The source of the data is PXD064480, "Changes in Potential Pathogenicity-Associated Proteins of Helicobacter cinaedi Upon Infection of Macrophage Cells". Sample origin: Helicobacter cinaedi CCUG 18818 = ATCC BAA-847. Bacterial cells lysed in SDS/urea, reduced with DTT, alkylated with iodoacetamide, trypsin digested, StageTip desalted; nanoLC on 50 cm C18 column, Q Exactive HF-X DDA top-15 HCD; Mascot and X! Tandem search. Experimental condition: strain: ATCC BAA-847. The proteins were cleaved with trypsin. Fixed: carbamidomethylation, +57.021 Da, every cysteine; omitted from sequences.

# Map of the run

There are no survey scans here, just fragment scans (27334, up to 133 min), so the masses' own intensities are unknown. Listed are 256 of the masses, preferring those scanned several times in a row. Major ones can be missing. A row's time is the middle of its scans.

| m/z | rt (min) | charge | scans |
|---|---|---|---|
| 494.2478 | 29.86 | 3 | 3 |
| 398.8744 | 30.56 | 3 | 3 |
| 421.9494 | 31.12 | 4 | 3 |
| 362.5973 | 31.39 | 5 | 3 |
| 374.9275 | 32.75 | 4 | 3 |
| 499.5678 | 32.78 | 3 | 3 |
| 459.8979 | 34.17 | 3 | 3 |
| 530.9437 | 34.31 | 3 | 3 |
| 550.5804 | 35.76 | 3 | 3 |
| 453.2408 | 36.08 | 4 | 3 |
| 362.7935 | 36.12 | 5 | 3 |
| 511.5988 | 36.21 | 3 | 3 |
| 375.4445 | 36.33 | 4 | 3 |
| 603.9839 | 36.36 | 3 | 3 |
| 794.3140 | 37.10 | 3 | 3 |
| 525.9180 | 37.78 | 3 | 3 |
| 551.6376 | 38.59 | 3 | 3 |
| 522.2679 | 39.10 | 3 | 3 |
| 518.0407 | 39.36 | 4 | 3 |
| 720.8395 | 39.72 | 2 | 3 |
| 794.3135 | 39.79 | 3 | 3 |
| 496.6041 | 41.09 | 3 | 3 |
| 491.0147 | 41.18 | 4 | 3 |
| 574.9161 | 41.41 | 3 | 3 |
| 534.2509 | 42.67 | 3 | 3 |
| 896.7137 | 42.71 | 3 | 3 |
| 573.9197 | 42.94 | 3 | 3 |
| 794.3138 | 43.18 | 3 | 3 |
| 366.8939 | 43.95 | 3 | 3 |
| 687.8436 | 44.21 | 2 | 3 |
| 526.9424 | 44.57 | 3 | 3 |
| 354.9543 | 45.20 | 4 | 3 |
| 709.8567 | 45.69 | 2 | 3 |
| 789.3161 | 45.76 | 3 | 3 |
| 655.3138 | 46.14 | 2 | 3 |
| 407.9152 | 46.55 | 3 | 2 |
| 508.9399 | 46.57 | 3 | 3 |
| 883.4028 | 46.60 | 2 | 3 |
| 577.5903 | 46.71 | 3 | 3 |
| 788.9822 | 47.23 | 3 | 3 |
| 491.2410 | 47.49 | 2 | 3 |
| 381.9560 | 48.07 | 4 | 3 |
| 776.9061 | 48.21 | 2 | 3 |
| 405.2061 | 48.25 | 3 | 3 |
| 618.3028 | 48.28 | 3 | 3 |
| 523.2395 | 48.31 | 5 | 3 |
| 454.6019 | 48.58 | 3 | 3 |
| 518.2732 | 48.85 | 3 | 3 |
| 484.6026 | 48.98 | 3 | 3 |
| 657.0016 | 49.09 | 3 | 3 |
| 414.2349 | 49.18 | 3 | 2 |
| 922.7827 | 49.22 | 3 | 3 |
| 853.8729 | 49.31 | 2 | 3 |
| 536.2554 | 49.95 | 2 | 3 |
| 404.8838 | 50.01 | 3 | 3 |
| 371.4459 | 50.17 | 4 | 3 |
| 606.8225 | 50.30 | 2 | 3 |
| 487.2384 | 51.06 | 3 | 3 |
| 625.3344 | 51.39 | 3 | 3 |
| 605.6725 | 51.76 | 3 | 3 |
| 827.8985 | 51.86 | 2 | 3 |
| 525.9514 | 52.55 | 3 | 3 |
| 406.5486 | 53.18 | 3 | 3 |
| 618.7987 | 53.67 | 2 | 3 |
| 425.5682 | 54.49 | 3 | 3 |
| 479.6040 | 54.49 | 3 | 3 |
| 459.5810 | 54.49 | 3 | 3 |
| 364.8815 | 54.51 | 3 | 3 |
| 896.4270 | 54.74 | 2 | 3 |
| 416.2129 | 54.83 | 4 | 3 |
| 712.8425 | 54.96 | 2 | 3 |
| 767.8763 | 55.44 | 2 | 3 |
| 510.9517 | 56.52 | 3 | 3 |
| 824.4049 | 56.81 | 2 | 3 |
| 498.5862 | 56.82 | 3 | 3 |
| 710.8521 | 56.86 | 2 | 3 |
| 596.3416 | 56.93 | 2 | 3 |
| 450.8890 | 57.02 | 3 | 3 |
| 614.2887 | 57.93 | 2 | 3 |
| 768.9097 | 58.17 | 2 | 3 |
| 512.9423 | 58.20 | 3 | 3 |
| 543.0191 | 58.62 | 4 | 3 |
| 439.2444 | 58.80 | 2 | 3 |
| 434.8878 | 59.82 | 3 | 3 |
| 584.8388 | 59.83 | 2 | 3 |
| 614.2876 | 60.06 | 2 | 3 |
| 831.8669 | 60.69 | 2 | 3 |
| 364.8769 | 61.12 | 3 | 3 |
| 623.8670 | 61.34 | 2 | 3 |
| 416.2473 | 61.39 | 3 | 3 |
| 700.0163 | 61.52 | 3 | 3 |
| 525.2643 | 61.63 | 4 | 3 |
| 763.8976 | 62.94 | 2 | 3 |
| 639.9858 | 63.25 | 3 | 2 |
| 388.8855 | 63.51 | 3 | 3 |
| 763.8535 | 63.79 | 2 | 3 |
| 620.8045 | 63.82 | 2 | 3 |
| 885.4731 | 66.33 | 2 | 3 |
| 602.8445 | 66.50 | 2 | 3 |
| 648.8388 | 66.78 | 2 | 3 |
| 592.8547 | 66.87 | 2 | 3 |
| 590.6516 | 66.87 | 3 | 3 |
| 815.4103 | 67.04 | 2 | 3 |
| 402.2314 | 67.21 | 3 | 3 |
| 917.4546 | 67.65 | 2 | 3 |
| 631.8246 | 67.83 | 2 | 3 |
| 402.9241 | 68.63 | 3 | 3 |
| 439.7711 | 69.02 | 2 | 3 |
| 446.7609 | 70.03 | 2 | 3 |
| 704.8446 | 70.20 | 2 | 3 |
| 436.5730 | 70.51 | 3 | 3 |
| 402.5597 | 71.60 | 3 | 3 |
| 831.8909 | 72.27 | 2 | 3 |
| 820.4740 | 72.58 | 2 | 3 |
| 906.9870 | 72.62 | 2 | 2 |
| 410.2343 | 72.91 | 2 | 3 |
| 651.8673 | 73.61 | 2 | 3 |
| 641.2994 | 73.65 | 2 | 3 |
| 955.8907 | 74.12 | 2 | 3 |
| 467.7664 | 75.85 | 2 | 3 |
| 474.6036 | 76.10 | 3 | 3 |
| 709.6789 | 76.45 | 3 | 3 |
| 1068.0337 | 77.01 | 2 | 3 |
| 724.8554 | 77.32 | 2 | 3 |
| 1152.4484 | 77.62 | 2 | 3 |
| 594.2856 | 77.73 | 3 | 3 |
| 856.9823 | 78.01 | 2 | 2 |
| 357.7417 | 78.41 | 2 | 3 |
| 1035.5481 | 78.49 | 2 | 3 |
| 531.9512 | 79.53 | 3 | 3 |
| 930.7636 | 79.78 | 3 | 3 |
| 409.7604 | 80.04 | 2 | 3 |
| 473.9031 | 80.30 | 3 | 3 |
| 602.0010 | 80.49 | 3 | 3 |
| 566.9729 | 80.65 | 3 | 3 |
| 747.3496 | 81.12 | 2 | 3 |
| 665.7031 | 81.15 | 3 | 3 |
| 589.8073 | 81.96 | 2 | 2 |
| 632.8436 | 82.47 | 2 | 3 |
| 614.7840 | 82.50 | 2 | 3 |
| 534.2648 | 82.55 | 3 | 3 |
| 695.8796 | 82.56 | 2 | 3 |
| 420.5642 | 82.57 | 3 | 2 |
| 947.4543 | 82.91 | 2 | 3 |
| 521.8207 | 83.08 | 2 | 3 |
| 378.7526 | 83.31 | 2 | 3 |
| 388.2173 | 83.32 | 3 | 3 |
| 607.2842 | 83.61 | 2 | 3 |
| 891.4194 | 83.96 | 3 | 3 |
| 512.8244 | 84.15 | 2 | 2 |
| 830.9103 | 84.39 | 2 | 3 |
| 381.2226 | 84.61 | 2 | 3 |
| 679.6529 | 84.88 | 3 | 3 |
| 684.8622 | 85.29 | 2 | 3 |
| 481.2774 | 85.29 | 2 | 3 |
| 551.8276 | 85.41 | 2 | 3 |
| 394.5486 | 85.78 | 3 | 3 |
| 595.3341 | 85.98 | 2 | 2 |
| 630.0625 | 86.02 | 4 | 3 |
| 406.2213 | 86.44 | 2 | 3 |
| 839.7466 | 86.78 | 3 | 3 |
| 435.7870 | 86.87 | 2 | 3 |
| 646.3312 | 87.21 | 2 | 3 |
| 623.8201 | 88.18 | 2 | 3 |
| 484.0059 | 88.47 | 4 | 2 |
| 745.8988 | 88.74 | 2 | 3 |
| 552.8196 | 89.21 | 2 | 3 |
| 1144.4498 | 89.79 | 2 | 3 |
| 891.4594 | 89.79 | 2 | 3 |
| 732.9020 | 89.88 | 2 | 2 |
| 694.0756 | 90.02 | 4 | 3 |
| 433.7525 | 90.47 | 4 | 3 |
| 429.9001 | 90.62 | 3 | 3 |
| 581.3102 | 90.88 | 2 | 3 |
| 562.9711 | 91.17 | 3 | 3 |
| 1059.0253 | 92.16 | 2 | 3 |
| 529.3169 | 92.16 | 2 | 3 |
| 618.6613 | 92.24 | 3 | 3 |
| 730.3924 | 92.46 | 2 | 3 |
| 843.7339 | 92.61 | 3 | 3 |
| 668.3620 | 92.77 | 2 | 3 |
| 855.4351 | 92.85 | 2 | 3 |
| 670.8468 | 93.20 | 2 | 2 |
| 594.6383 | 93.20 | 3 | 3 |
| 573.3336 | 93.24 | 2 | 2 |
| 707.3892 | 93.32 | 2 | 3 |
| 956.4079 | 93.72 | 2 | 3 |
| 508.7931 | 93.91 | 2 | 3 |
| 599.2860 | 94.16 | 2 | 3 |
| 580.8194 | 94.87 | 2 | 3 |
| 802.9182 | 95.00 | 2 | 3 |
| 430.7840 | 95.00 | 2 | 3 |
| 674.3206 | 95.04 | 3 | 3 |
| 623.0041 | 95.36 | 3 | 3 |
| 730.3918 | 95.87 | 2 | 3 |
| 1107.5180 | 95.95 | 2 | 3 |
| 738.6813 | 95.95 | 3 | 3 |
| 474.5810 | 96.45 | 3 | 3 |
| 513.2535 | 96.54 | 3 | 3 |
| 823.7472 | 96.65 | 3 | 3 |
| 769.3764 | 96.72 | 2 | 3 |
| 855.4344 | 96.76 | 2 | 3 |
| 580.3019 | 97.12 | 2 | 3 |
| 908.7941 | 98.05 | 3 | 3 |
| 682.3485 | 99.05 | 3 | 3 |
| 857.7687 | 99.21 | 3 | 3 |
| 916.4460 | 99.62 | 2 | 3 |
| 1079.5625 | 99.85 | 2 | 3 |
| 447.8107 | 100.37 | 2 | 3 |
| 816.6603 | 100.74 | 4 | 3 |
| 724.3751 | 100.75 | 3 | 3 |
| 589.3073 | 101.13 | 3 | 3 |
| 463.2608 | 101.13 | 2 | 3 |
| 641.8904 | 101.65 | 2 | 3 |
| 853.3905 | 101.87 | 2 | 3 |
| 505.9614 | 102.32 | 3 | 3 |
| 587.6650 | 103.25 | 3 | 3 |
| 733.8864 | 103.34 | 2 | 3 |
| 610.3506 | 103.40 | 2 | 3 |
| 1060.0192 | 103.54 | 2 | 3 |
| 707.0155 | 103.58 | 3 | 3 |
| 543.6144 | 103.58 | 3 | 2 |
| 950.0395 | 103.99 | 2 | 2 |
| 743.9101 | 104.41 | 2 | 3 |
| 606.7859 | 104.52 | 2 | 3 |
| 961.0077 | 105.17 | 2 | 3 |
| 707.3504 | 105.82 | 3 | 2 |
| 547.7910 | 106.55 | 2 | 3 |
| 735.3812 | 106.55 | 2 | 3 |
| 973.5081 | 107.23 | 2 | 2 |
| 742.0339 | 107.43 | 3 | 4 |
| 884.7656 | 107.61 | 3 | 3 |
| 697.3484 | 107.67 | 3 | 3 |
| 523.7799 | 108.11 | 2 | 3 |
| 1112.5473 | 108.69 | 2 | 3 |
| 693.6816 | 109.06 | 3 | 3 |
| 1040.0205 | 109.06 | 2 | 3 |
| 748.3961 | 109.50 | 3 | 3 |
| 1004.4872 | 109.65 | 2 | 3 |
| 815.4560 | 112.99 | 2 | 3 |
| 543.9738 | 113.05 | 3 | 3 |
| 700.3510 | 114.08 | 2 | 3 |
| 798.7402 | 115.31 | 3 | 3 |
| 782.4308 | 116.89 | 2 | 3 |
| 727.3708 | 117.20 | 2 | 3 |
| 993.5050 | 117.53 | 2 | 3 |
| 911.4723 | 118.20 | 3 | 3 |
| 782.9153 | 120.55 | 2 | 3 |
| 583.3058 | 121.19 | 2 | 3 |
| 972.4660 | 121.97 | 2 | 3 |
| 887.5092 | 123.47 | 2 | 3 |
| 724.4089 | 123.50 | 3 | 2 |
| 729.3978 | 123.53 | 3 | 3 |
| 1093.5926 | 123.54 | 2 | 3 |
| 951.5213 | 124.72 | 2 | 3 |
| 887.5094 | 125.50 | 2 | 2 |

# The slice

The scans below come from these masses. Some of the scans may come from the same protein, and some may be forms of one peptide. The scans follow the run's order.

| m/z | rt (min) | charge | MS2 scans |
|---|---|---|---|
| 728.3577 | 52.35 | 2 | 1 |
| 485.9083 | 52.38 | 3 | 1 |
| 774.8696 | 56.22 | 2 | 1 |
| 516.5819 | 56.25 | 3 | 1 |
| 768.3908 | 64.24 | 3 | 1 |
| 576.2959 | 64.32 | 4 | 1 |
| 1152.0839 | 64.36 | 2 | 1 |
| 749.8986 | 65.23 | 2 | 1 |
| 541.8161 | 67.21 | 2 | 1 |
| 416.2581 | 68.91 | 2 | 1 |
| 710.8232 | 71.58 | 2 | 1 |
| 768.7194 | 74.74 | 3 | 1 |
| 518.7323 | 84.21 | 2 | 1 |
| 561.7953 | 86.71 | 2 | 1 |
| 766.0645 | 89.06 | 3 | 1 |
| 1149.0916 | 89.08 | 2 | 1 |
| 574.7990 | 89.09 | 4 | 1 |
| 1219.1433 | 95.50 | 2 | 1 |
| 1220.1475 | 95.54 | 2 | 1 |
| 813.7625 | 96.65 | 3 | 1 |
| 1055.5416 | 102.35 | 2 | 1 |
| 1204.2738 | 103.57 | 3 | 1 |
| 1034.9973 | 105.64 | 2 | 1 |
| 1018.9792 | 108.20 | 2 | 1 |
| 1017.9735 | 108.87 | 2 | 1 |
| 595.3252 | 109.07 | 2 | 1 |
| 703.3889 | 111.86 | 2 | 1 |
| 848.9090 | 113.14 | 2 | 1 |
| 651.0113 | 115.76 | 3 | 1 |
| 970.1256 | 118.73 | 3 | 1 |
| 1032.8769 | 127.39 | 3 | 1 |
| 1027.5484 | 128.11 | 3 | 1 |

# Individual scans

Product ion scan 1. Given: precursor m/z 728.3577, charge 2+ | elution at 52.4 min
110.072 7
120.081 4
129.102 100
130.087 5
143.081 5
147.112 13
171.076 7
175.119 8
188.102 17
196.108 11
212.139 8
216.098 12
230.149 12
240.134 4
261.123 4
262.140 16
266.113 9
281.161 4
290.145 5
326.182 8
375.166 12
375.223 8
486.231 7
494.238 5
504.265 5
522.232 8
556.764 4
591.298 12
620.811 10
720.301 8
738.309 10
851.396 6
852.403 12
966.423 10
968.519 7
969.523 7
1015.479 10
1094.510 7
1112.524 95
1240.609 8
Fragment annotation:
147.112 → y1 +K
262.140 → y2 +D
375.223 → y3 +I
504.265 → y4 +E
591.298 → y5 +S
852.403 → y7 +NF
1015.479 → y8 +Y
1112.524 → y9 +P
556.764 → y9^2+
1240.609 → y10 +K
620.811 → y10^2+
216.098 → b2 +NT
129.102 → y1-H2O
130.087 → y1-NH3
1094.510 → y9-H2O
326.182 → b3-H2O
188.102 → a2
212.139 → TK-H2O internal
230.149 → TK internal
261.123 → PY internal
375.166 → PYN internal
522.232 → PYNF internal
738.309 → PYNFSE internal
120.081 → imm(F)
Shortlist:
  NTKPYNFSEIDK | 99%

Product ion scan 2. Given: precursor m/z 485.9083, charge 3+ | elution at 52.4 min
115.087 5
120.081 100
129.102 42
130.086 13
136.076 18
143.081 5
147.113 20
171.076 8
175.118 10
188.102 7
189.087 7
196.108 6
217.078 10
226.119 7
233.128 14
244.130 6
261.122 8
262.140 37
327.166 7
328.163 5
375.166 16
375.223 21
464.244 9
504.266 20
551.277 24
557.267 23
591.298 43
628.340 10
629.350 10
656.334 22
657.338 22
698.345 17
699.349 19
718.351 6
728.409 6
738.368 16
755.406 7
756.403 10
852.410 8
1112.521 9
The same neutral mass as scan 1, in a different charge state and at about the same time. Shared peaks include scan 1's y1, y2, y3, y4, y5, y7 and y9.
Fragment annotation:
147.113 → y1 +K
262.140 → y2 +D
375.223 → y3 +I
504.266 → y4 +E
591.298 → y5 +S
738.368 → y6 +F
852.410 → y7 +N
1112.521 → y9 +PY
718.351 → b6
129.102 → y1-H2O
130.086 → y1-NH3
244.130 → y2-H2O
327.166 → b3-NH3
188.102 → a2
233.128 → PY-CO internal
261.122 → PY internal
375.166 → PYN internal
120.081 → imm(F)
136.076 → imm(Y)
Shortlist:
  NTKPYNFSEIDK | 99%

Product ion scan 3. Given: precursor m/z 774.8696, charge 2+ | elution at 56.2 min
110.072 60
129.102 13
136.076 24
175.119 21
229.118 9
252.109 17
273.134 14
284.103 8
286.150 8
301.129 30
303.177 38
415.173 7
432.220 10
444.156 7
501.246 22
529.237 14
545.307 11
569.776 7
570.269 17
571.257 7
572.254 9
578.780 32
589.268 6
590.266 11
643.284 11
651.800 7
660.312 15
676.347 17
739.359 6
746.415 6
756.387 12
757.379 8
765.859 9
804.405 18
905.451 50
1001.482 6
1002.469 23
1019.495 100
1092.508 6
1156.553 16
Fragment annotation:
175.119 → y1 +R
303.177 → y2 +Q
432.220 → y3 +E
545.307 → y4 +L
676.347 → y5 +M
804.405 → y6 +Q
905.451 → y7 +T
1019.495 → y8 +N
1156.553 → y9 +H
578.780 → y9^2+
660.312 → y10^2+ +Y
229.118 → b2 +LD
529.237 → b4 +YH
643.284 → b5 +N
286.150 → y2-NH3
1001.482 → y8-H2O
1002.469 → y8-NH3
501.246 → y8-H2O^2+
569.776 → y9-H2O^2+
570.269 → y9-NH3^2+
651.800 → y10-NH3^2+
765.859 → prec-NH3^2+
252.109 → HN internal
273.134 → YH-CO internal
301.129 → YH internal
415.173 → YHN internal
110.072 → imm(H)
136.076 → imm(Y)
Shortlist:
  LDYHNTQMLEQR picked at isotope +1 | 99%

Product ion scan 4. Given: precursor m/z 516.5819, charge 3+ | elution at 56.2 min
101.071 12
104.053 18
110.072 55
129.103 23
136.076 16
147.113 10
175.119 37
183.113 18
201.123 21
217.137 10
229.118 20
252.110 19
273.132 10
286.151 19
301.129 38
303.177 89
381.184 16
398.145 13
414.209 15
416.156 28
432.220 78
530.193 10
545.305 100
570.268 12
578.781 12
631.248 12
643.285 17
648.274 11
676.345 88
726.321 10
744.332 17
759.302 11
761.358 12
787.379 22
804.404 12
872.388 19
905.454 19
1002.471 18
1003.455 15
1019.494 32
Fragment annotation:
175.119 → y1 +R
303.177 → y2 +Q
432.220 → y3 +E
545.305 → y4 +L
676.345 → y5 +M
804.404 → y6 +Q
905.454 → y7 +T
1019.494 → y8 +N
578.781 → y9^2+ +H
229.118 → b2 +LD
643.285 → b5 +YHN
744.332 → b6 +T
872.388 → b7 +Q
286.151 → y2-NH3
414.209 → y3-H2O
787.379 → y6-NH3
1002.471 → y8-NH3
570.268 → y9-NH3^2+
726.321 → b6-H2O
201.123 → a2
252.110 → HN internal
301.129 → YH internal
416.156 → DYH internal
101.071 → imm(Q)
104.053 → imm(M)
110.072 → imm(H)
136.076 → imm(Y)
Shortlist:
  LDYHNTQMLEQR | 99%

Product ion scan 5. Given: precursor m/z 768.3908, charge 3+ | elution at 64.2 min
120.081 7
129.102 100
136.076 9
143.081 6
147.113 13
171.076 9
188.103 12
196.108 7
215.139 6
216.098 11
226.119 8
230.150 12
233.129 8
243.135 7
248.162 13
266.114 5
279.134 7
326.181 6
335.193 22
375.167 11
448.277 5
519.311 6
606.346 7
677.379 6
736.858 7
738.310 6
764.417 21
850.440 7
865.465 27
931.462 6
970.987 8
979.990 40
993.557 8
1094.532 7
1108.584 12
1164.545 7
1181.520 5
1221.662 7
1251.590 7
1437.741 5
Fragment annotation:
147.113 → y1 +K
248.162 → y2 +T
335.193 → y3 +S
448.277 → y4 +I
519.311 → y5 +A
606.346 → y6 +S
677.379 → y7 +A
764.417 → y8 +S
865.465 → y9 +T
993.557 → y10 +K
1108.584 → y11 +D
1221.662 → y12 +I
1437.741 → y14 +SE
931.462 → y17^2+ +YNF
979.990 → y18^2+ +P
216.098 → b2 +NT
129.102 → y1-H2O
230.150 → y2-H2O
970.987 → y18-H2O^2+
326.181 → b3-H2O
188.103 → a2
215.139 → EI-CO internal
243.135 → EI internal
375.167 → PYN internal
738.310 → PYNFSE internal
120.081 → imm(F)
136.076 → imm(Y)
Shortlist:
  NTKPYNFSEIDKTSASAISTK picked at isotope +1 | 99%

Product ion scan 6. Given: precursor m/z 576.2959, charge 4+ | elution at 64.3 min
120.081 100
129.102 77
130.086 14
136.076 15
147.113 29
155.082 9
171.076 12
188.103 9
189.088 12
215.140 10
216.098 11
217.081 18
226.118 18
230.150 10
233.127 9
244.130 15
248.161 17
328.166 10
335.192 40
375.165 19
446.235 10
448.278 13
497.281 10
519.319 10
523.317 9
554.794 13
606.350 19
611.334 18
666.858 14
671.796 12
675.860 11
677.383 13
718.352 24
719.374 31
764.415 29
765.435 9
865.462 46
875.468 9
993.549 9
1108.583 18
Against scan 2, this peptide measures about 846.45 Da heavier. Shared peaks include that scan's b6 and y1. Moved by the same mass: that scan's y2 to 1108.583 (y11 here).
Fragment annotation:
147.113 → y1 +K
248.161 → y2 +T
335.192 → y3 +S
448.278 → y4 +I
519.319 → y5 +A
606.350 → y6 +S
677.383 → y7 +A
764.415 → y8 +S
865.462 → y9 +T
993.549 → y10 +K
497.281 → y10^2+
1108.583 → y11 +D
554.794 → y11^2+
611.334 → y12^2+ +I
675.860 → y13^2+ +E
719.374 → y14^2+ +S
216.098 → b2 +NT
718.352 → b6
129.102 → y1-H2O
130.086 → y1-NH3
230.150 → y2-H2O
666.858 → y13-H2O^2+
188.103 → a2
171.076 → TS-H2O internal
189.088 → TS internal
217.081 → SE internal
244.130 → DK internal
375.165 → PYN internal
120.081 → imm(F)
136.076 → imm(Y)
Shortlist:
  NTKPYNFSEIDKTSASAISTK | 99%

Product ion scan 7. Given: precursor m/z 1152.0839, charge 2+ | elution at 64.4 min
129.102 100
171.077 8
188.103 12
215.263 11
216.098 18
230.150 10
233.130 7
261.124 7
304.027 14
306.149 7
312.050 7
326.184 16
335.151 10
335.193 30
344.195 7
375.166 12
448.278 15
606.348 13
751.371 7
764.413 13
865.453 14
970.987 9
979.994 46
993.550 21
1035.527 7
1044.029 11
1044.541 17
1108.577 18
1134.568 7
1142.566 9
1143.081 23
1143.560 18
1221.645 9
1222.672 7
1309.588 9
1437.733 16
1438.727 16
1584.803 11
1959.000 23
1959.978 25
Fragment annotation:
335.193 → y3 +STK
448.278 → y4 +I
606.348 → y6 +SA
764.413 → y8 +SA
865.453 → y9 +T
993.550 → y10 +K
1108.577 → y11 +D
1221.645 → y12 +I
1437.733 → y14 +SE
1584.803 → y15 +F
1959.000 → y18 +PYN
979.994 → y18^2+
1044.029 → y19^2+ +K
216.098 → b2 +NT
344.195 → b3 +K
1309.588 → b11
129.102 → y1-H2O
230.150 → y2-H2O
970.987 → y18-H2O^2+
1035.527 → y19-NH3^2+
326.184 → b3-H2O
188.103 → a2
1142.566 → prec-H2O^2+
1143.081 → prec-NH3^2+
233.130 → PY-CO internal
261.124 → PY internal
375.166 → PYN internal
1438.727 → y14 isotope
Shortlist:
  NTKPYNFSEIDKTSASAISTK picked at isotope +1 | 99%

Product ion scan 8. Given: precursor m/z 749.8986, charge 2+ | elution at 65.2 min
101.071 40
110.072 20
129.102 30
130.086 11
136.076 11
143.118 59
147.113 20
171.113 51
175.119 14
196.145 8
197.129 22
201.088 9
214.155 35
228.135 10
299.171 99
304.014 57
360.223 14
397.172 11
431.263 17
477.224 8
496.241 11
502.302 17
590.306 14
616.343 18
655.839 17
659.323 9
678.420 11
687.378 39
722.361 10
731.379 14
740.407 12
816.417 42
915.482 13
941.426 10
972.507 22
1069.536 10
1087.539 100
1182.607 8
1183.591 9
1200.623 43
Fragment annotation: -
Shortlist: no peptide assigned

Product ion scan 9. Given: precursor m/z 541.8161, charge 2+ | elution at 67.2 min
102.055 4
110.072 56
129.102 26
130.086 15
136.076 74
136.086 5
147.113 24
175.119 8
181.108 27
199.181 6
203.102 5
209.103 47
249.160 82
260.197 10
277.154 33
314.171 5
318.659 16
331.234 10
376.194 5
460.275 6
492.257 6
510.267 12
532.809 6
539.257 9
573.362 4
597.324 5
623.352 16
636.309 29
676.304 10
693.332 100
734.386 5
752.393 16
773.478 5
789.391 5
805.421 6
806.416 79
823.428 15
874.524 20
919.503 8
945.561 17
Fragment annotation:
147.113 → y1 +K
260.197 → y2 +L
331.234 → y3 +A
460.275 → y4 +E
573.362 → y5 +L
773.478 → y7 +SL
874.524 → y8 +T
945.561 → y9 +A
209.103 → b2 +HA
510.267 → b5 +TSL
623.352 → b6 +L
752.393 → b7 +E
823.428 → b8 +A
129.102 → y1-H2O
130.086 → y1-NH3
492.257 → b5-H2O
734.386 → b7-H2O
805.421 → b8-H2O
181.108 → a2
532.809 → prec-H2O^2+
314.171 → LEA internal
102.055 → imm(E)
110.072 → imm(H)
Shortlist:
  HATSLLEALK | 99%
Probably mixed in: YLIGPYNSR, charge 2, m/z 541.79; its peaks: y1 175.119, b2 277.154, y3 376.194, y4 539.257, y5 636.309, y6 693.332, y7 806.416, y8 919.503

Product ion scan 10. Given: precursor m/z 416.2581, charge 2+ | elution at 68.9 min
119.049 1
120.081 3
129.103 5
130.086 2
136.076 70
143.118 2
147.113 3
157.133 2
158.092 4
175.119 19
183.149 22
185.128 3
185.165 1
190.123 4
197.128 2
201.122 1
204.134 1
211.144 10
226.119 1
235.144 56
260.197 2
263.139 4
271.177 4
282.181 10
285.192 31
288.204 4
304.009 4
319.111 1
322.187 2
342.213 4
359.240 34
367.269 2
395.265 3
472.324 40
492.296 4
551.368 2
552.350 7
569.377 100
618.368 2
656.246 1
Fragment annotation:
175.119 → y1 +R
288.204 → y2 +L
359.240 → y3 +A
472.324 → y4 +L
569.377 → y5 +P
285.192 → y5^2+
263.139 → b2 +YV
158.092 → y1-NH3
271.177 → y2-NH3
342.213 → y3-NH3
552.350 → y5-NH3
235.144 → a2
157.133 → LA-CO internal
183.149 → PL-CO internal
185.128 → LA internal
197.128 → VP internal
211.144 → PL internal
282.181 → PLA internal
395.265 → PLAL internal
136.076 → imm(Y)
Shortlist:
  YVPLALR | 99%

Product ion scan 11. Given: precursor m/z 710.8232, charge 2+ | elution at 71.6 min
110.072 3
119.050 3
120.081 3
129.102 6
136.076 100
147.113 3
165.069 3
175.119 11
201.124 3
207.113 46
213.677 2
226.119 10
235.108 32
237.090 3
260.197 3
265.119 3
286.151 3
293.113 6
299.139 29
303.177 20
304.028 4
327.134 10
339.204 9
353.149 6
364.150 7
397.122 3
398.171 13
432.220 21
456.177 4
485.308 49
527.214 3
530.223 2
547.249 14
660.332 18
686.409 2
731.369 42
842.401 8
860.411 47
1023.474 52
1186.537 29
Fragment annotation:
175.119 → y1 +R
303.177 → y2 +Q
432.220 → y3 +E
547.249 → y4 +D
660.332 → y5 +L
731.369 → y6 +A
860.411 → y7 +E
1023.474 → y8 +Y
1186.537 → y9 +Y
235.108 → b2 +AY
398.171 → b3 +Y
286.151 → y2-NH3
530.223 → y4-NH3
842.401 → y7-H2O
207.113 → a2
265.119 → YE-CO internal
293.113 → YE internal
299.139 → YY-CO internal
327.134 → YY internal
364.150 → YEA internal
456.177 → YYE internal
527.214 → YYEA internal
136.076 → imm(Y)
Shortlist:
  AYYYEALDEQR | 99%

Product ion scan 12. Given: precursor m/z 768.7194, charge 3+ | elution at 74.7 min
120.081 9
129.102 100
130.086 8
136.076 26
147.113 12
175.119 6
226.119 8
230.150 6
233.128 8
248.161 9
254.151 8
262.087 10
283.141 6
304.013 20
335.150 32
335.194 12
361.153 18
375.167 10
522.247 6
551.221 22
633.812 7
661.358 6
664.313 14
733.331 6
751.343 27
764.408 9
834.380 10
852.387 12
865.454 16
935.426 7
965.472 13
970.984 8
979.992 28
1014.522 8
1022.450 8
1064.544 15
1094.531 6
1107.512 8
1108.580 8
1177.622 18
Fragment annotation:
147.113 → y1 +K
248.161 → y2 +T
335.194 → y3 +S
1108.580 → y11
979.992 → y18^2+
129.102 → y1-H2O
130.086 → y1-NH3
230.150 → y2-H2O
970.984 → y18-H2O^2+
935.426 → b8-H2O
375.167 → PYN internal
120.081 → imm(F)
136.076 → imm(Y)
Shortlist:
  N(deam)TKPYNFSEIDKTSASAISTK picked at isotope +1 | 90%

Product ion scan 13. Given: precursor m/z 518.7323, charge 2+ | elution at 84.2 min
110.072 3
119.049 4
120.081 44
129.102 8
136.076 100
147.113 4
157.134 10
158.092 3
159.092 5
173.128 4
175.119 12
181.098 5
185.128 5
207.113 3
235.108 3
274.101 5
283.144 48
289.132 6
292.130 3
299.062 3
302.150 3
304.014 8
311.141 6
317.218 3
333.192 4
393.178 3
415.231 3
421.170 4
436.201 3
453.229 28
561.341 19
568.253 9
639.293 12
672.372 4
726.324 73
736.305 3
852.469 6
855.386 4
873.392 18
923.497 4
Fragment annotation:
175.119 → y1 +R
453.229 → y3 +FM
568.253 → y4 +D
639.293 → y5 +A
726.324 → y6 +S
873.392 → y7 +F
311.141 → b2 +YF
158.092 → y1-NH3
289.132 → y2-NH3
436.201 → y3-NH3
855.386 → y7-H2O
283.144 → a2
207.113 → FS-CO internal
235.108 → FS internal
274.101 → SAD internal
421.170 → FSAD internal
120.081 → imm(F)
136.076 → imm(Y)
Shortlist:
  YFSADFMR | 99%

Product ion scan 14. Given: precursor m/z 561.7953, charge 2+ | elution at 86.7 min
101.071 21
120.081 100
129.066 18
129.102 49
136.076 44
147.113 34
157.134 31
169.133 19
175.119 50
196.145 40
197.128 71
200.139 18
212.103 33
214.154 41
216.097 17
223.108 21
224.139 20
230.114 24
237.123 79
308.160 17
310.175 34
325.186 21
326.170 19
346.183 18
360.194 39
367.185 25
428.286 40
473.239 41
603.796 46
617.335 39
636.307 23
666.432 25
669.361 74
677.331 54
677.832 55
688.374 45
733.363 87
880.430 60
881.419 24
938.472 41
Fragment annotation:
147.113 → y1 +K
310.175 → y2 +Y
473.239 → y3 +Y
669.361 → y5 +PV
326.170 → b3 +(pyro)-QLT
129.102 → y1-H2O
308.160 → b3-H2O
197.128 → a2
325.186 → QPV internal
360.194 → PVY internal
101.071 → imm(Q)
136.076 → imm(Y)
Shortlist:
  (pyro)-QLTQPVYYK | 85%

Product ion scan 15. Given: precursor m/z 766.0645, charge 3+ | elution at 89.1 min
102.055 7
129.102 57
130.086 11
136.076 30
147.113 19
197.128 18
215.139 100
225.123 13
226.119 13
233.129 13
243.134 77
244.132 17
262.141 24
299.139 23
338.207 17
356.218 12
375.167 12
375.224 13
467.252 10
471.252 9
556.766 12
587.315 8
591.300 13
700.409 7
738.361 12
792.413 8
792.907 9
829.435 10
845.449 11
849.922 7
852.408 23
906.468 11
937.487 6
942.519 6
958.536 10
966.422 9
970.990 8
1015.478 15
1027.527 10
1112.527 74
Against scan 2, this peptide measures about 840.47 Da heavier. Shared peaks include scan 2's y1, y2, y3, y5, y6, y7 and y9.
Fragment annotation:
147.113 → y1 +K
262.141 → y2 +D
375.224 → y3 +I
591.300 → y5 +SE
738.361 → y6 +F
852.408 → y7 +N
1015.478 → y8 +Y
1112.527 → y9 +P
556.766 → y9^2+
792.413 → y13^2+
849.922 → y14^2+ +D
906.468 → y15^2+ +L
970.990 → y16^2+ +E
1027.527 → y17^2+ +L
243.134 → b2 +EL
356.218 → b3 +L
129.102 → y1-H2O
130.086 → y1-NH3
244.132 → y2-H2O
225.123 → b2-H2O
338.207 → b3-H2O
467.252 → b4-H2O
937.487 → b8-H2O
102.055 → a1
215.139 → a2
375.167 → PYN internal
136.076 → imm(Y)
Shortlist:
  ELLELDKNTKPYNFSEIDK | 99%

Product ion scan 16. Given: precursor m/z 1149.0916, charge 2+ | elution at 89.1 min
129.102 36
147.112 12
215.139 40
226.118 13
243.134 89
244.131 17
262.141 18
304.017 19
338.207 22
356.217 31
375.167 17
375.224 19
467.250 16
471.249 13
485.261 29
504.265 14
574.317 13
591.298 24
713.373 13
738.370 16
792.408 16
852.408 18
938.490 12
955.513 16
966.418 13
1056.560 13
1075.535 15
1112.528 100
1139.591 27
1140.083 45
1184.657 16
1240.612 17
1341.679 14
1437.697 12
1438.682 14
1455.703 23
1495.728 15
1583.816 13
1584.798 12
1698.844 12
Fragment annotation:
147.112 → y1 +K
262.141 → y2 +D
375.224 → y3 +I
504.265 → y4 +E
591.298 → y5 +S
738.370 → y6 +F
852.408 → y7 +N
1112.528 → y9 +PY
1240.612 → y10 +K
1341.679 → y11 +T
1455.703 → y12 +N
1583.816 → y13 +K
792.408 → y13^2+
1698.844 → y14 +D
243.134 → b2 +EL
356.217 → b3 +L
485.261 → b4 +E
713.373 → b6 +LD
955.513 → b8 +KN
1056.560 → b9 +T
1184.657 → b10 +K
1075.535 → b18^2+
129.102 → y1-H2O
244.131 → y2-H2O
1437.697 → y12-H2O
1438.682 → y12-NH3
338.207 → b3-H2O
467.250 → b4-H2O
938.490 → b8-NH3
215.139 → a2
1139.591 → prec-H2O^2+
1140.083 → prec-NH3^2+
375.167 → PYN internal
Shortlist:
  ELLELDKNTKPYNFSEIDK picked at isotope +1 | 99%

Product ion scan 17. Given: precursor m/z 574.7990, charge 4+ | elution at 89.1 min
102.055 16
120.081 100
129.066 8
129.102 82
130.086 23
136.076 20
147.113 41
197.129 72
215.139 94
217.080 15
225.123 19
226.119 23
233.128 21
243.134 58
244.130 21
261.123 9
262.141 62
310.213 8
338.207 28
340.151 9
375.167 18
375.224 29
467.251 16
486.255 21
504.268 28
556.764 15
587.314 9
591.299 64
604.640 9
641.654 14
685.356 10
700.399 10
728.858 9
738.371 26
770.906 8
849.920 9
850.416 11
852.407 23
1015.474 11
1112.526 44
The same neutral mass as scan 15, at another charge and at about the same time. The peaks in common include scan 15's y3, y5, y6, y7, y8, y9, y9^2+ and y14^2+.
Fragment annotation:
147.113 → y1 +K
262.141 → y2 +D
375.224 → y3 +I
504.268 → y4 +E
591.299 → y5 +S
738.371 → y6 +F
852.407 → y7 +N
1015.474 → y8 +Y
1112.526 → y9 +P
556.764 → y9^2+
849.920 → y14^2+
604.640 → y15^3+ +L
685.356 → y17^3+ +LE
243.134 → b2 +EL
129.102 → y1-H2O
130.086 → y1-NH3
244.130 → y2-H2O
486.255 → y4-H2O
225.123 → b2-H2O
338.207 → b3-H2O
467.251 → b4-H2O
770.906 → b13-H2O^2+
102.055 → a1
215.139 → a2
217.080 → SE internal
233.128 → PY-CO internal
261.123 → PY internal
375.167 → PYN internal
120.081 → imm(F)
136.076 → imm(Y)
850.416 → y14^2+ isotope
Shortlist:
  ELLELDKNTKPYNFSEIDK | 99%

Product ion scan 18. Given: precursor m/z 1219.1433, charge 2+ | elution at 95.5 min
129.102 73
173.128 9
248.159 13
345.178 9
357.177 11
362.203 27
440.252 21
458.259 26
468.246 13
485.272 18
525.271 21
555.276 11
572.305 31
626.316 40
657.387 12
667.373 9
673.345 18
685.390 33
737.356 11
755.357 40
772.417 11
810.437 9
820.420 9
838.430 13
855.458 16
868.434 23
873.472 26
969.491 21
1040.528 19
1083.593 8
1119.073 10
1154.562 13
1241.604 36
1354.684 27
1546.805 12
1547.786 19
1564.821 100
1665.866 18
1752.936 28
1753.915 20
Fragment annotation:
248.159 → y2 +TK
362.203 → y3 +N
525.271 → y4 +Y
626.316 → y5 +T
755.357 → y6 +E
868.434 → y7 +L
969.491 → y8 +T
1040.528 → y9 +A
1154.562 → y10 +N
1241.604 → y11 +S
1354.684 → y12 +L
1564.821 → y14 +PI
1665.866 → y15 +T
1752.936 → y16 +S
1119.073 → y20^2+
458.259 → b4
572.305 → b5 +N
685.390 → b6 +L
772.417 → b7 +S
873.472 → b8 +T
1083.593 → b10 +PI
129.102 → y1-H2O
345.178 → y3-NH3
737.356 → y6-H2O
1546.805 → y14-H2O
1547.786 → y14-NH3
440.252 → b4-H2O
555.276 → b5-NH3
667.373 → b6-H2O
855.458 → b8-H2O
173.128 → a2
357.177 → ENL internal
485.272 → LKEN internal
Shortlist:
  SLKENLSTPILSNATLETYNTK | 99%

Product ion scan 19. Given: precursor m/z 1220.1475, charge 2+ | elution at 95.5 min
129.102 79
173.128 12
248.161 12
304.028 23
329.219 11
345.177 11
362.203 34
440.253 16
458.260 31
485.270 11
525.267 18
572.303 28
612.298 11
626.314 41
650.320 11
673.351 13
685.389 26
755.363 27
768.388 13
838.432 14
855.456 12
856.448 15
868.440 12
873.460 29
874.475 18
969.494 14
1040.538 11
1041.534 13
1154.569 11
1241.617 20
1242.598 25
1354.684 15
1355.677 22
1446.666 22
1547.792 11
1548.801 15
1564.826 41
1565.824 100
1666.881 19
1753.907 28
Fragment annotation:
248.161 → y2 +TK
362.203 → y3 +N
525.267 → y4 +Y
626.314 → y5 +T
755.363 → y6 +E
868.440 → y7 +L
969.494 → y8 +T
1154.569 → y10 +NA
1354.684 → y12 +LS
1564.826 → y14 +PI
329.219 → b3 +SLK
458.260 → b4 +E
572.303 → b5 +N
685.389 → b6 +L
873.460 → b8 +ST
129.102 → y1-H2O
345.177 → y3-NH3
612.298 → y11-H2O^2+
1547.792 → y14-NH3
440.253 → b4-H2O
855.456 → b8-H2O
856.448 → b8-NH3
173.128 → a2
485.270 → LKEN internal
1355.677 → y12 isotope
1548.801 → y14-NH3 isotope
1565.824 → y14 isotope
Shortlist:
  SLKENLSTPILSNATLETYNTK picked at isotope +2 | 99%

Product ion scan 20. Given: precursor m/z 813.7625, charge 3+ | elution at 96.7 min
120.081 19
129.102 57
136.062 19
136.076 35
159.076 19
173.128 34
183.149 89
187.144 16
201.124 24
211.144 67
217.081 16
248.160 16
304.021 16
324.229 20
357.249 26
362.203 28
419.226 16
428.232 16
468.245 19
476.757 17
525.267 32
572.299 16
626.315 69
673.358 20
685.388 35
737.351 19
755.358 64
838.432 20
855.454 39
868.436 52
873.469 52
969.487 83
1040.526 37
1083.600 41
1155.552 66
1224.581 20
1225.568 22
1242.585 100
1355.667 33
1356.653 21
Fragment annotation:
248.160 → y2 +TK
362.203 → y3 +N
525.267 → y4 +Y
626.315 → y5 +T
755.358 → y6 +E
868.436 → y7 +L
969.487 → y8 +T
1040.526 → y9 +A
1155.552 → y10 +N(deam)
1242.585 → y11 +S
1355.667 → y12 +L
201.124 → b2 +SL
572.299 → b5 +KEN
685.388 → b6 +L
873.469 → b8 +ST
1083.600 → b10 +PI
129.102 → y1-H2O
737.351 → y6-H2O
1224.581 → y11-H2O
1225.568 → y11-NH3
855.454 → b8-H2O
428.232 → b8-H2O^2+
476.757 → b9-H2O^2+
173.128 → a2
183.149 → PI-CO internal
211.144 → PI internal
324.229 → PIL internal
136.076 → imm(Y)
Shortlist:
  SLKENLSTPILSN(deam)ATLETYNTK picked at isotope +1 | 90%

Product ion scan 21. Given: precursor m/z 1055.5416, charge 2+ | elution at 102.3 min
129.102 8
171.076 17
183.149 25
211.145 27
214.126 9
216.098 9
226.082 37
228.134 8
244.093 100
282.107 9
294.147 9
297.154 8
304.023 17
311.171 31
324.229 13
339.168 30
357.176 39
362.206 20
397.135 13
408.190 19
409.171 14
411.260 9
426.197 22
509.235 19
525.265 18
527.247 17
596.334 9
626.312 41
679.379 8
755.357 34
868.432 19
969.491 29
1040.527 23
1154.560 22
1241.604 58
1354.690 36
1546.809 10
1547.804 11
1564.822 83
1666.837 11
Fragment annotation:
362.206 → y3 +NTK
525.265 → y4 +Y
626.312 → y5 +T
755.357 → y6 +E
868.432 → y7 +L
969.491 → y8 +T
1040.527 → y9 +A
1154.560 → y10 +N
1241.604 → y11 +S
1354.690 → y12 +L
1564.822 → y14 +PI
244.093 → b2 +EN
357.176 → b3 +L
129.102 → y1-H2O
1546.809 → y14-H2O
1547.804 → y14-NH3
226.082 → b2-H2O
339.168 → b3-H2O
426.197 → b4-H2O
527.247 → b5-H2O
216.098 → a2
183.149 → PI-CO internal
211.145 → PI internal
228.134 → NL internal
324.229 → PIL internal
411.260 → PILS internal
Shortlist:
  ENLSTPILSNATLETYNTK picked at isotope +1 | 99%

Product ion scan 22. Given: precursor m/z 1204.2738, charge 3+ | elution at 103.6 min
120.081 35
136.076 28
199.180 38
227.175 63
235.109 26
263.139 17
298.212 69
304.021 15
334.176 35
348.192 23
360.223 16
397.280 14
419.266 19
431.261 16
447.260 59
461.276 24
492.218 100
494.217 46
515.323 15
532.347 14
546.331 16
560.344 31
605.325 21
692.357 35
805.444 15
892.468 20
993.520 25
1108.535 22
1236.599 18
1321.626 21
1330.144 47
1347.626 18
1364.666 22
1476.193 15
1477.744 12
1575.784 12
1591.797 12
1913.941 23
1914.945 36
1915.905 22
Fragment annotation: -
Shortlist: unknown

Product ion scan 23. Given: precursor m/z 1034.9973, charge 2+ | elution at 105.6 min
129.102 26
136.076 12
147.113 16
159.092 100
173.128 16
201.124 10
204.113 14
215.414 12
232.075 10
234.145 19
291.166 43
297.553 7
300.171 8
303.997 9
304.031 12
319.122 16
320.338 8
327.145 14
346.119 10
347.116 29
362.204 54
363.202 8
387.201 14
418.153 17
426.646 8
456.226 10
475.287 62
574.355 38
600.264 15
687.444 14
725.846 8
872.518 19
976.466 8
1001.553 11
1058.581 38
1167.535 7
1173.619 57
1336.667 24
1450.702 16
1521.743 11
Fragment annotation:
147.113 → y1 +K
234.145 → y2 +S
291.166 → y3 +G
362.204 → y4 +A
475.287 → y5 +L
574.355 → y6 +V
687.444 → y7 +I
872.518 → y9 +GQ
1001.553 → y10 +E
1058.581 → y11 +G
1173.619 → y12 +N(deam)
1336.667 → y13 +Y
1450.702 → y14 +N
1521.743 → y15 +A
201.124 → b2 +SI
387.201 → b3 +W
129.102 → y1-H2O
600.264 → b5-H2O
173.128 → a2
232.075 → CA internal
300.171 → IW internal
319.122 → WC-CO internal
346.119 → CAN internal
347.116 → WC internal
418.153 → WCA internal
136.076 → imm(Y)
159.092 → imm(W)
Shortlist:
  SIWCANYN(deam)GEGQIVLAGSK picked at isotope +1 | 90%

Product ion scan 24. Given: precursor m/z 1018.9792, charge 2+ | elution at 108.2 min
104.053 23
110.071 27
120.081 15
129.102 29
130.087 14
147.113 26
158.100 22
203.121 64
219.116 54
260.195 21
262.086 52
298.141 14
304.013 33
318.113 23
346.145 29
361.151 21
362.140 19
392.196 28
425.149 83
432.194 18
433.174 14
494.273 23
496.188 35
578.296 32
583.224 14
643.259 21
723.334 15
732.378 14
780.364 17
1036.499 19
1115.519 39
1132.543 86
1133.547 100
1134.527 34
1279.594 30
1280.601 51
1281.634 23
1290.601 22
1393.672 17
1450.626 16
Fragment annotation:
147.113 → y1 +K
392.196 → y4 +GMG
578.296 → y6 +SV
1132.543 → y12
262.086 → b2 +M(ox)N
425.149 → b3 +Y
496.188 → b4 +A
643.259 → b5 +F
129.102 → y1-H2O
130.087 → y1-NH3
1115.519 → y12-NH3
361.151 → b3-CH4SO
104.053 → imm(M)
120.081 → imm(F)
1133.547 → y12 isotope
Shortlist:
  M(ox)NYAFIFPGQGSQSVGMGK picked at isotope +2 | 99%

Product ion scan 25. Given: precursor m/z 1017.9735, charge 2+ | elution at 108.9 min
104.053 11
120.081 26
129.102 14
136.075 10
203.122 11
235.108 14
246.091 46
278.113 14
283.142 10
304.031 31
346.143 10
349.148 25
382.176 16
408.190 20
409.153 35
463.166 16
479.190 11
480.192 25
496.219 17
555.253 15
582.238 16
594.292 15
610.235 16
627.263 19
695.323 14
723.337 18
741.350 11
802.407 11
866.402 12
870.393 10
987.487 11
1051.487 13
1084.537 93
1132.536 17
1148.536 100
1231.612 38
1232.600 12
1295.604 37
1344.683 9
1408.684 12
Fragment annotation:
408.190 → y4
594.292 → y6 +SV
866.402 → y9 +GSQ
1051.487 → y11 +GQ
1148.536 → y12 +P
1295.604 → y13 +F
1408.684 → y14 +I
246.091 → b2 +MN
409.153 → b3 +Y
480.192 → b4 +A
627.263 → b5 +F
129.102 → y1-H2O
802.407 → y9-CH4SO
987.487 → y11-CH4SO
1084.537 → y12-CH4SO
1231.612 → y13-CH4SO
1344.683 → y14-CH4SO
463.166 → b4-NH3
610.235 → b5-NH3
870.393 → b7-NH3
235.108 → YA internal
278.113 → NY internal
283.142 → PGQ internal
349.148 → NYA internal
382.176 → YAF internal
496.219 → NYAF internal
555.253 → PGQGSQ internal
104.053 → imm(M)
120.081 → imm(F)
136.075 → imm(Y)
Shortlist:
  MNYAFIFPGQGSQSVGM(ox)GK | 99%

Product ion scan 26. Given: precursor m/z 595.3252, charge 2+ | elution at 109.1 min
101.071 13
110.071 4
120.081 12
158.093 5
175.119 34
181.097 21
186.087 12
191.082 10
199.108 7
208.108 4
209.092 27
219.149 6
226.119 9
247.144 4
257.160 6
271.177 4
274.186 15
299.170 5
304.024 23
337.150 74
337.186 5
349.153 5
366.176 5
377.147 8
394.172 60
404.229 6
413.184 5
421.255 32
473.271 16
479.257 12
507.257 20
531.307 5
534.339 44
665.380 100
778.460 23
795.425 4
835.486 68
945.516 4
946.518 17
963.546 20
Fragment annotation:
175.119 → y1 +R
274.186 → y2 +V
421.255 → y3 +F
534.339 → y4 +L
665.380 → y5 +M
778.460 → y6 +L
835.486 → y7 +G
963.546 → y8 +Q
158.093 → y1-NH3
257.160 → y2-NH3
404.229 → y3-NH3
946.518 → y8-NH3
209.092 → b2-H2O
337.150 → b3-H2O
394.172 → b4-H2O
507.257 → b5-H2O
199.108 → a2
186.087 → QG internal
219.149 → FV-CO internal
226.119 → PQ internal
247.144 → FV internal
299.170 → QGL internal
101.071 → imm(Q)
120.081 → imm(F)
Shortlist:
  EPQGLMLFVR | 99%

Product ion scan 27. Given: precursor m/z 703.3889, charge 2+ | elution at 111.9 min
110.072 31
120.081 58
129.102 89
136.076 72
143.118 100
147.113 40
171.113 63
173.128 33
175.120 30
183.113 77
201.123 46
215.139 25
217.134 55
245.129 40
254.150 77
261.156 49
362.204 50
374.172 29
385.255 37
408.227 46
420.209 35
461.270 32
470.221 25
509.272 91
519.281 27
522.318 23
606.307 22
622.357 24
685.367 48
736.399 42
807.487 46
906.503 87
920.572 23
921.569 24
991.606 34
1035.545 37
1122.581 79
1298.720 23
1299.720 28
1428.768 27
Fragment annotation:
147.113 → y1 +K
261.156 → y2 +N
408.227 → y3 +F
509.272 → y4 +T
622.357 → y5 +I
736.399 → y6 +N
906.503 → y8 +GL
1035.545 → y9 +E
1122.581 → y10 +S
171.113 → b2 +GL
129.102 → y1-H2O
143.118 → a2
120.081 → imm(F)
Shortlist:
  GLLSEGLNITFNK | 99%

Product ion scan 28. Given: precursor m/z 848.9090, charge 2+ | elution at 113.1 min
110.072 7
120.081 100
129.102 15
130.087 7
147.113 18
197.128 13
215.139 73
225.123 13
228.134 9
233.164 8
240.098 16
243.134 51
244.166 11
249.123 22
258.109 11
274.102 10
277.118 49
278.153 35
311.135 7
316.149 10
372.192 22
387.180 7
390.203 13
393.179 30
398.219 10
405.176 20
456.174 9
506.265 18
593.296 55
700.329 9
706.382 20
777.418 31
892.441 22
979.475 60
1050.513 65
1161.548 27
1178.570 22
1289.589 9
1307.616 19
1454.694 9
Fragment annotation:
147.113 → y1 +K
278.153 → y2 +M
393.179 → y3 +D
506.265 → y4 +L
593.296 → y5 +S
706.382 → y6 +L
777.418 → y7 +A
892.441 → y8 +D
979.475 → y9 +S
1050.513 → y10 +A
1178.570 → y11 +Q
1307.616 → y12 +E
1454.694 → y13 +F
243.134 → b2 +EL
390.203 → b3 +F
129.102 → y1-H2O
130.087 → y1-NH3
1161.548 → y11-NH3
225.123 → b2-H2O
372.192 → b3-H2O
700.329 → b6-H2O
215.139 → a2
240.098 → EQ-H2O internal
249.123 → FE-CO internal
258.109 → EQ internal
274.102 → ASD internal
277.118 → FE internal
316.149 → SLD internal
405.176 → FEQ internal
120.081 → imm(F)
Shortlist:
  ELFEQASDALSLDMK | 99%

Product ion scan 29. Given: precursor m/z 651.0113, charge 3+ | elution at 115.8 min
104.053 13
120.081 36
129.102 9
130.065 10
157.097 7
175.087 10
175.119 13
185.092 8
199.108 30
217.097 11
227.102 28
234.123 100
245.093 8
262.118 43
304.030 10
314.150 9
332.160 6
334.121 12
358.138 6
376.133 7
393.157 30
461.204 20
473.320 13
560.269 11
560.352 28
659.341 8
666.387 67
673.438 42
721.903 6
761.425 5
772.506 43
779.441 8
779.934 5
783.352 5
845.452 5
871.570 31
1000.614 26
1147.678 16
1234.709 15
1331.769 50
Fragment annotation:
175.119 → y1 +R
473.320 → y4 +GLK
560.352 → y5 +S
673.438 → y6 +L
772.506 → y7 +V
871.570 → y8 +V
1000.614 → y9 +E
1147.678 → y10 +F
1234.709 → y11 +S
1331.769 → y12 +P
666.387 → y12^2+
779.441 → y14^2+ +PE
262.118 → b2 +NF
393.157 → b3 +M
721.903 → y13-H2O^2+
245.093 → b2-NH3
376.133 → b3-NH3
234.123 → a2
157.097 → PS-CO internal
185.092 → PS internal
199.108 → PE-CO internal
227.102 → PE internal
314.150 → PSF-H2O internal
332.160 → PSF internal
461.204 → EPSF internal
560.269 → PSFEV internal
659.341 → PSFEVV internal
104.053 → imm(M)
120.081 → imm(F)
Shortlist:
  NFMPEPSFEVVLSGLKR picked at isotope +1 | 99%

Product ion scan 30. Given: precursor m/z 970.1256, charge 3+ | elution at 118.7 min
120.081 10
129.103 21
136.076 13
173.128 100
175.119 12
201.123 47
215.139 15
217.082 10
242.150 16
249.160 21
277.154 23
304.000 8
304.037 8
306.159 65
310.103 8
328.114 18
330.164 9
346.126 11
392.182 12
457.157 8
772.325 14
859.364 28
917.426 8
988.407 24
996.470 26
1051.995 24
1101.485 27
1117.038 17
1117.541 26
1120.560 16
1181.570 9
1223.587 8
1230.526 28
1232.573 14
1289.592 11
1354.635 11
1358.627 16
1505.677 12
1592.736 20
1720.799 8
Fragment annotation:
175.119 → y1 +R
306.159 → y2 +M
772.325 → y6
859.364 → y7 +S
988.407 → y8 +E
1101.485 → y9 +L
1230.526 → y10 +E
1358.627 → y11 +K
1505.677 → y12 +F
1592.736 → y13 +S
1720.799 → y14 +Q
917.426 → y15^2+ +L
996.470 → y17^2+ +GT
1117.038 → y19^2+ +LQ
1181.570 → y20^2+ +E
1289.592 → y22^2+ +DT
201.123 → b2 +SL
330.164 → b3 +E
1051.995 → y18-NH3^2+
1223.587 → y21-NH3^2+
173.128 → a2
215.139 → TL internal
217.082 → DT internal
242.150 → LQ internal
328.114 → EDT-H2O internal
346.126 → EDT internal
120.081 → imm(F)
136.076 → imm(Y)
1117.541 → y19^2+ isotope
Shortlist:
  SLEDTELQGTLQSFKELESSYTDMR picked at isotope +1 | 99%

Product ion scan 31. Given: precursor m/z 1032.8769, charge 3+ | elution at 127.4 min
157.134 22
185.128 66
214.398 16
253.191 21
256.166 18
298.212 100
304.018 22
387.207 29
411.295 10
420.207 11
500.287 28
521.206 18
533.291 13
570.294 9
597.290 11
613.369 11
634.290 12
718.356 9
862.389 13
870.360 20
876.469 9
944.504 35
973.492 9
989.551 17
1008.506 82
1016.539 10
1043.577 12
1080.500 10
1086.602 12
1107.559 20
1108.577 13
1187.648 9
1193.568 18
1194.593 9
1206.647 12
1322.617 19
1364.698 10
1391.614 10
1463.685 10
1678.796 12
Fragment annotation:
1008.506 → y8
1107.559 → y9 +V
1206.647 → y10 +V
1364.698 → y12 +SA
185.128 → b2 +AL
298.212 → b3 +L
411.295 → b4 +L
944.504 → y8-CH4SO
1043.577 → y9-CH4SO
157.134 → a2
521.206 → PFM(ox)E internal
634.290 → PFM(ox)EI internal
Shortlist:
  ALLLPMSVASHCPLLESAVVPFM(ox)EILDK | 90%

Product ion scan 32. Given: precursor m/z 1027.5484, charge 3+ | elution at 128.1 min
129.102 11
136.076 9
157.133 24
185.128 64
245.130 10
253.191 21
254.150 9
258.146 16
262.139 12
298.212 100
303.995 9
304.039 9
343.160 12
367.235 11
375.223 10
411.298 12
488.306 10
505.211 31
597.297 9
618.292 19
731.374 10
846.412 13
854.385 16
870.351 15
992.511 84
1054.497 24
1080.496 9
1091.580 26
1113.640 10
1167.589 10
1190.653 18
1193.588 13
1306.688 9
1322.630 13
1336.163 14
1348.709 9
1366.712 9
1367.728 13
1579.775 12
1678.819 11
Against scan 31, this peptide measures about 15.99 Da lighter. Shared peaks include that scan's b2, b3 and b4. Moved by the same mass: that scan's y8 to 992.511, y9 to 1091.580, y10 to 1190.653, y12 to 1348.709.
Fragment annotation:
262.139 → y2 +DK
375.223 → y3 +L
488.306 → y4 +I
992.511 → y8
1091.580 → y9 +V
1190.653 → y10 +V
1348.709 → y12 +SA
185.128 → b2 +AL
298.212 → b3 +L
411.298 → b4 +L
129.102 → y1-H2O
157.133 → a2
245.130 → PF internal
258.146 → SVA internal
367.235 → AVVP internal
505.211 → PFME internal
618.292 → PFMEI internal
731.374 → PFMEIL internal
Shortlist:
  ALLLPMSVASHCPLLESAVVPFMEILDK | 90%

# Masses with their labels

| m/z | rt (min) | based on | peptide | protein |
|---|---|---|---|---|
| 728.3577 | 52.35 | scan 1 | NTKPYNFSEIDK | nitrite reductase (cytochrome; ammonia-forming) (A0AAI8MI23) |
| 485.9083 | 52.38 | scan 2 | NTKPYNFSEIDK | nitrite reductase (cytochrome; ammonia-forming) (A0AAI8MI23) |
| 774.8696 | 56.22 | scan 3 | LDYHNTQMLEQR picked at isotope +1 | Membrane transport protein MMPL domain-containing protein (A0ABN0BCX3) |
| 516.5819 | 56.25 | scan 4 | LDYHNTQMLEQR | Membrane transport protein MMPL domain-containing protein (A0ABN0BCX3) |
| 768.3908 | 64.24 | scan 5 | NTKPYNFSEIDKTSASAISTK picked at isotope +1 | nitrite reductase (cytochrome; ammonia-forming) (A0AAI8MI23) |
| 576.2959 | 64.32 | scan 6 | NTKPYNFSEIDKTSASAISTK | nitrite reductase (cytochrome; ammonia-forming) (A0AAI8MI23) |
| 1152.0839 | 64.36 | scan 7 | NTKPYNFSEIDKTSASAISTK picked at isotope +1 | nitrite reductase (cytochrome; ammonia-forming) (A0AAI8MI23) |
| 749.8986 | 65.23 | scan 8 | not assigned | - |
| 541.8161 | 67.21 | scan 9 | HATSLLEALK | Membrane transport protein MMPL domain-containing protein (A0ABN0BCX3) |
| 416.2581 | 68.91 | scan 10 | YVPLALR | Membrane transport protein MMPL domain-containing protein (A0ABN0BCX3) |
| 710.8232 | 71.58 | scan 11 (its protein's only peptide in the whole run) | AYYYEALDEQR | pglG (rests on one peptide) |
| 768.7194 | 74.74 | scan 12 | N(deam)TKPYNFSEIDKTSASAISTK picked at isotope +1 | nitrite reductase (cytochrome; ammonia-forming) (A0AAI8MI23) |
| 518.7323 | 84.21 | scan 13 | YFSADFMR | Membrane transport protein MMPL domain-containing protein (A0ABN0BCX3) |
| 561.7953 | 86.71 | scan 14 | (pyro)-QLTQPVYYK | fabD |
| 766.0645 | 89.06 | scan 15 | ELLELDKNTKPYNFSEIDK | nitrite reductase (cytochrome; ammonia-forming) (A0AAI8MI23) |
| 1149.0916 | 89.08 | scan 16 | ELLELDKNTKPYNFSEIDK picked at isotope +1 | nitrite reductase (cytochrome; ammonia-forming) (A0AAI8MI23) |
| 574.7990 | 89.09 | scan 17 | ELLELDKNTKPYNFSEIDK | nitrite reductase (cytochrome; ammonia-forming) (A0AAI8MI23) |
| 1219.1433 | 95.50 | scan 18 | SLKENLSTPILSNATLETYNTK | fabD |
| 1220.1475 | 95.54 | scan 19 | SLKENLSTPILSNATLETYNTK picked at isotope +2 | fabD |
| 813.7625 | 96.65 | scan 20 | SLKENLSTPILSN(deam)ATLETYNTK picked at isotope +1 | fabD |
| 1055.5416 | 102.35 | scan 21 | ENLSTPILSNATLETYNTK picked at isotope +1 | fabD |
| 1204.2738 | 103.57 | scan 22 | not assigned | - |
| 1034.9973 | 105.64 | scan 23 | SIWCANYN(deam)GEGQIVLAGSK picked at isotope +1 | fabD |
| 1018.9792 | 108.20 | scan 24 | M(ox)NYAFIFPGQGSQSVGMGK picked at isotope +2 | fabD |
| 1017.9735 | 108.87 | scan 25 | MNYAFIFPGQGSQSVGM(ox)GK | fabD |
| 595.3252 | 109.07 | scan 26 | EPQGLMLFVR | Membrane transport protein MMPL domain-containing protein (A0ABN0BCX3) |
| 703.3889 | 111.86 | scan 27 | GLLSEGLNITFNK | Membrane transport protein MMPL domain-containing protein (A0ABN0BCX3) |
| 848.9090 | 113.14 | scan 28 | ELFEQASDALSLDMK | fabD |
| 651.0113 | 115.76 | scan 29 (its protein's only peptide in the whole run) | NFMPEPSFEVVLSGLKR picked at isotope +1 | pglG (rests on one peptide) |
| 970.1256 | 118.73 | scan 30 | SLEDTELQGTLQSFKELESSYTDMR picked at isotope +1 | Membrane transport protein MMPL domain-containing protein (A0ABN0BCX3) |
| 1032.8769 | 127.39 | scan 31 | ALLLPMSVASHCPLLESAVVPFM(ox)EILDK | fabD |
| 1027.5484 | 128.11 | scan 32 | ALLLPMSVASHCPLLESAVVPFMEILDK | fabD |

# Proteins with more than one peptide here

- Scans 1, 2, 5, 6, 7, 12, 15, 16 and 17: 3 peptides of nitrite reductase (cytochrome; ammonia-forming) (HCBAA847_0635, A0AAI8MI23). These scans cover residues 589-616 of its 616 residues.
- Scans 3, 4, 9, 10, 13, 26, 27 and 30: 7 peptides of Membrane transport protein MMPL domain-containing protein (HCCG_01770, A0ABN0BCX3). These scans cover residues 66-72, 175-207, 402-413, 432-454 and 477-486 of its 662 residues.
- Scans 11 and 29: 2 peptides of General glycosylation pathway protein (pglG, A0ABN0BDB6). These scans cover residues 32-48 and 90-100 of its 303 residues.
- Scans 14, 18, 19, 20, 21, 23, 24, 25, 28, 31 and 32: 7 peptides of Malonyl CoA-acyl carrier protein transacylase (fabD, A0AAI8MPE6). These scans cover residues 1-19, 30-44, 154-172, 190-239 and 249-257 of its 309 residues.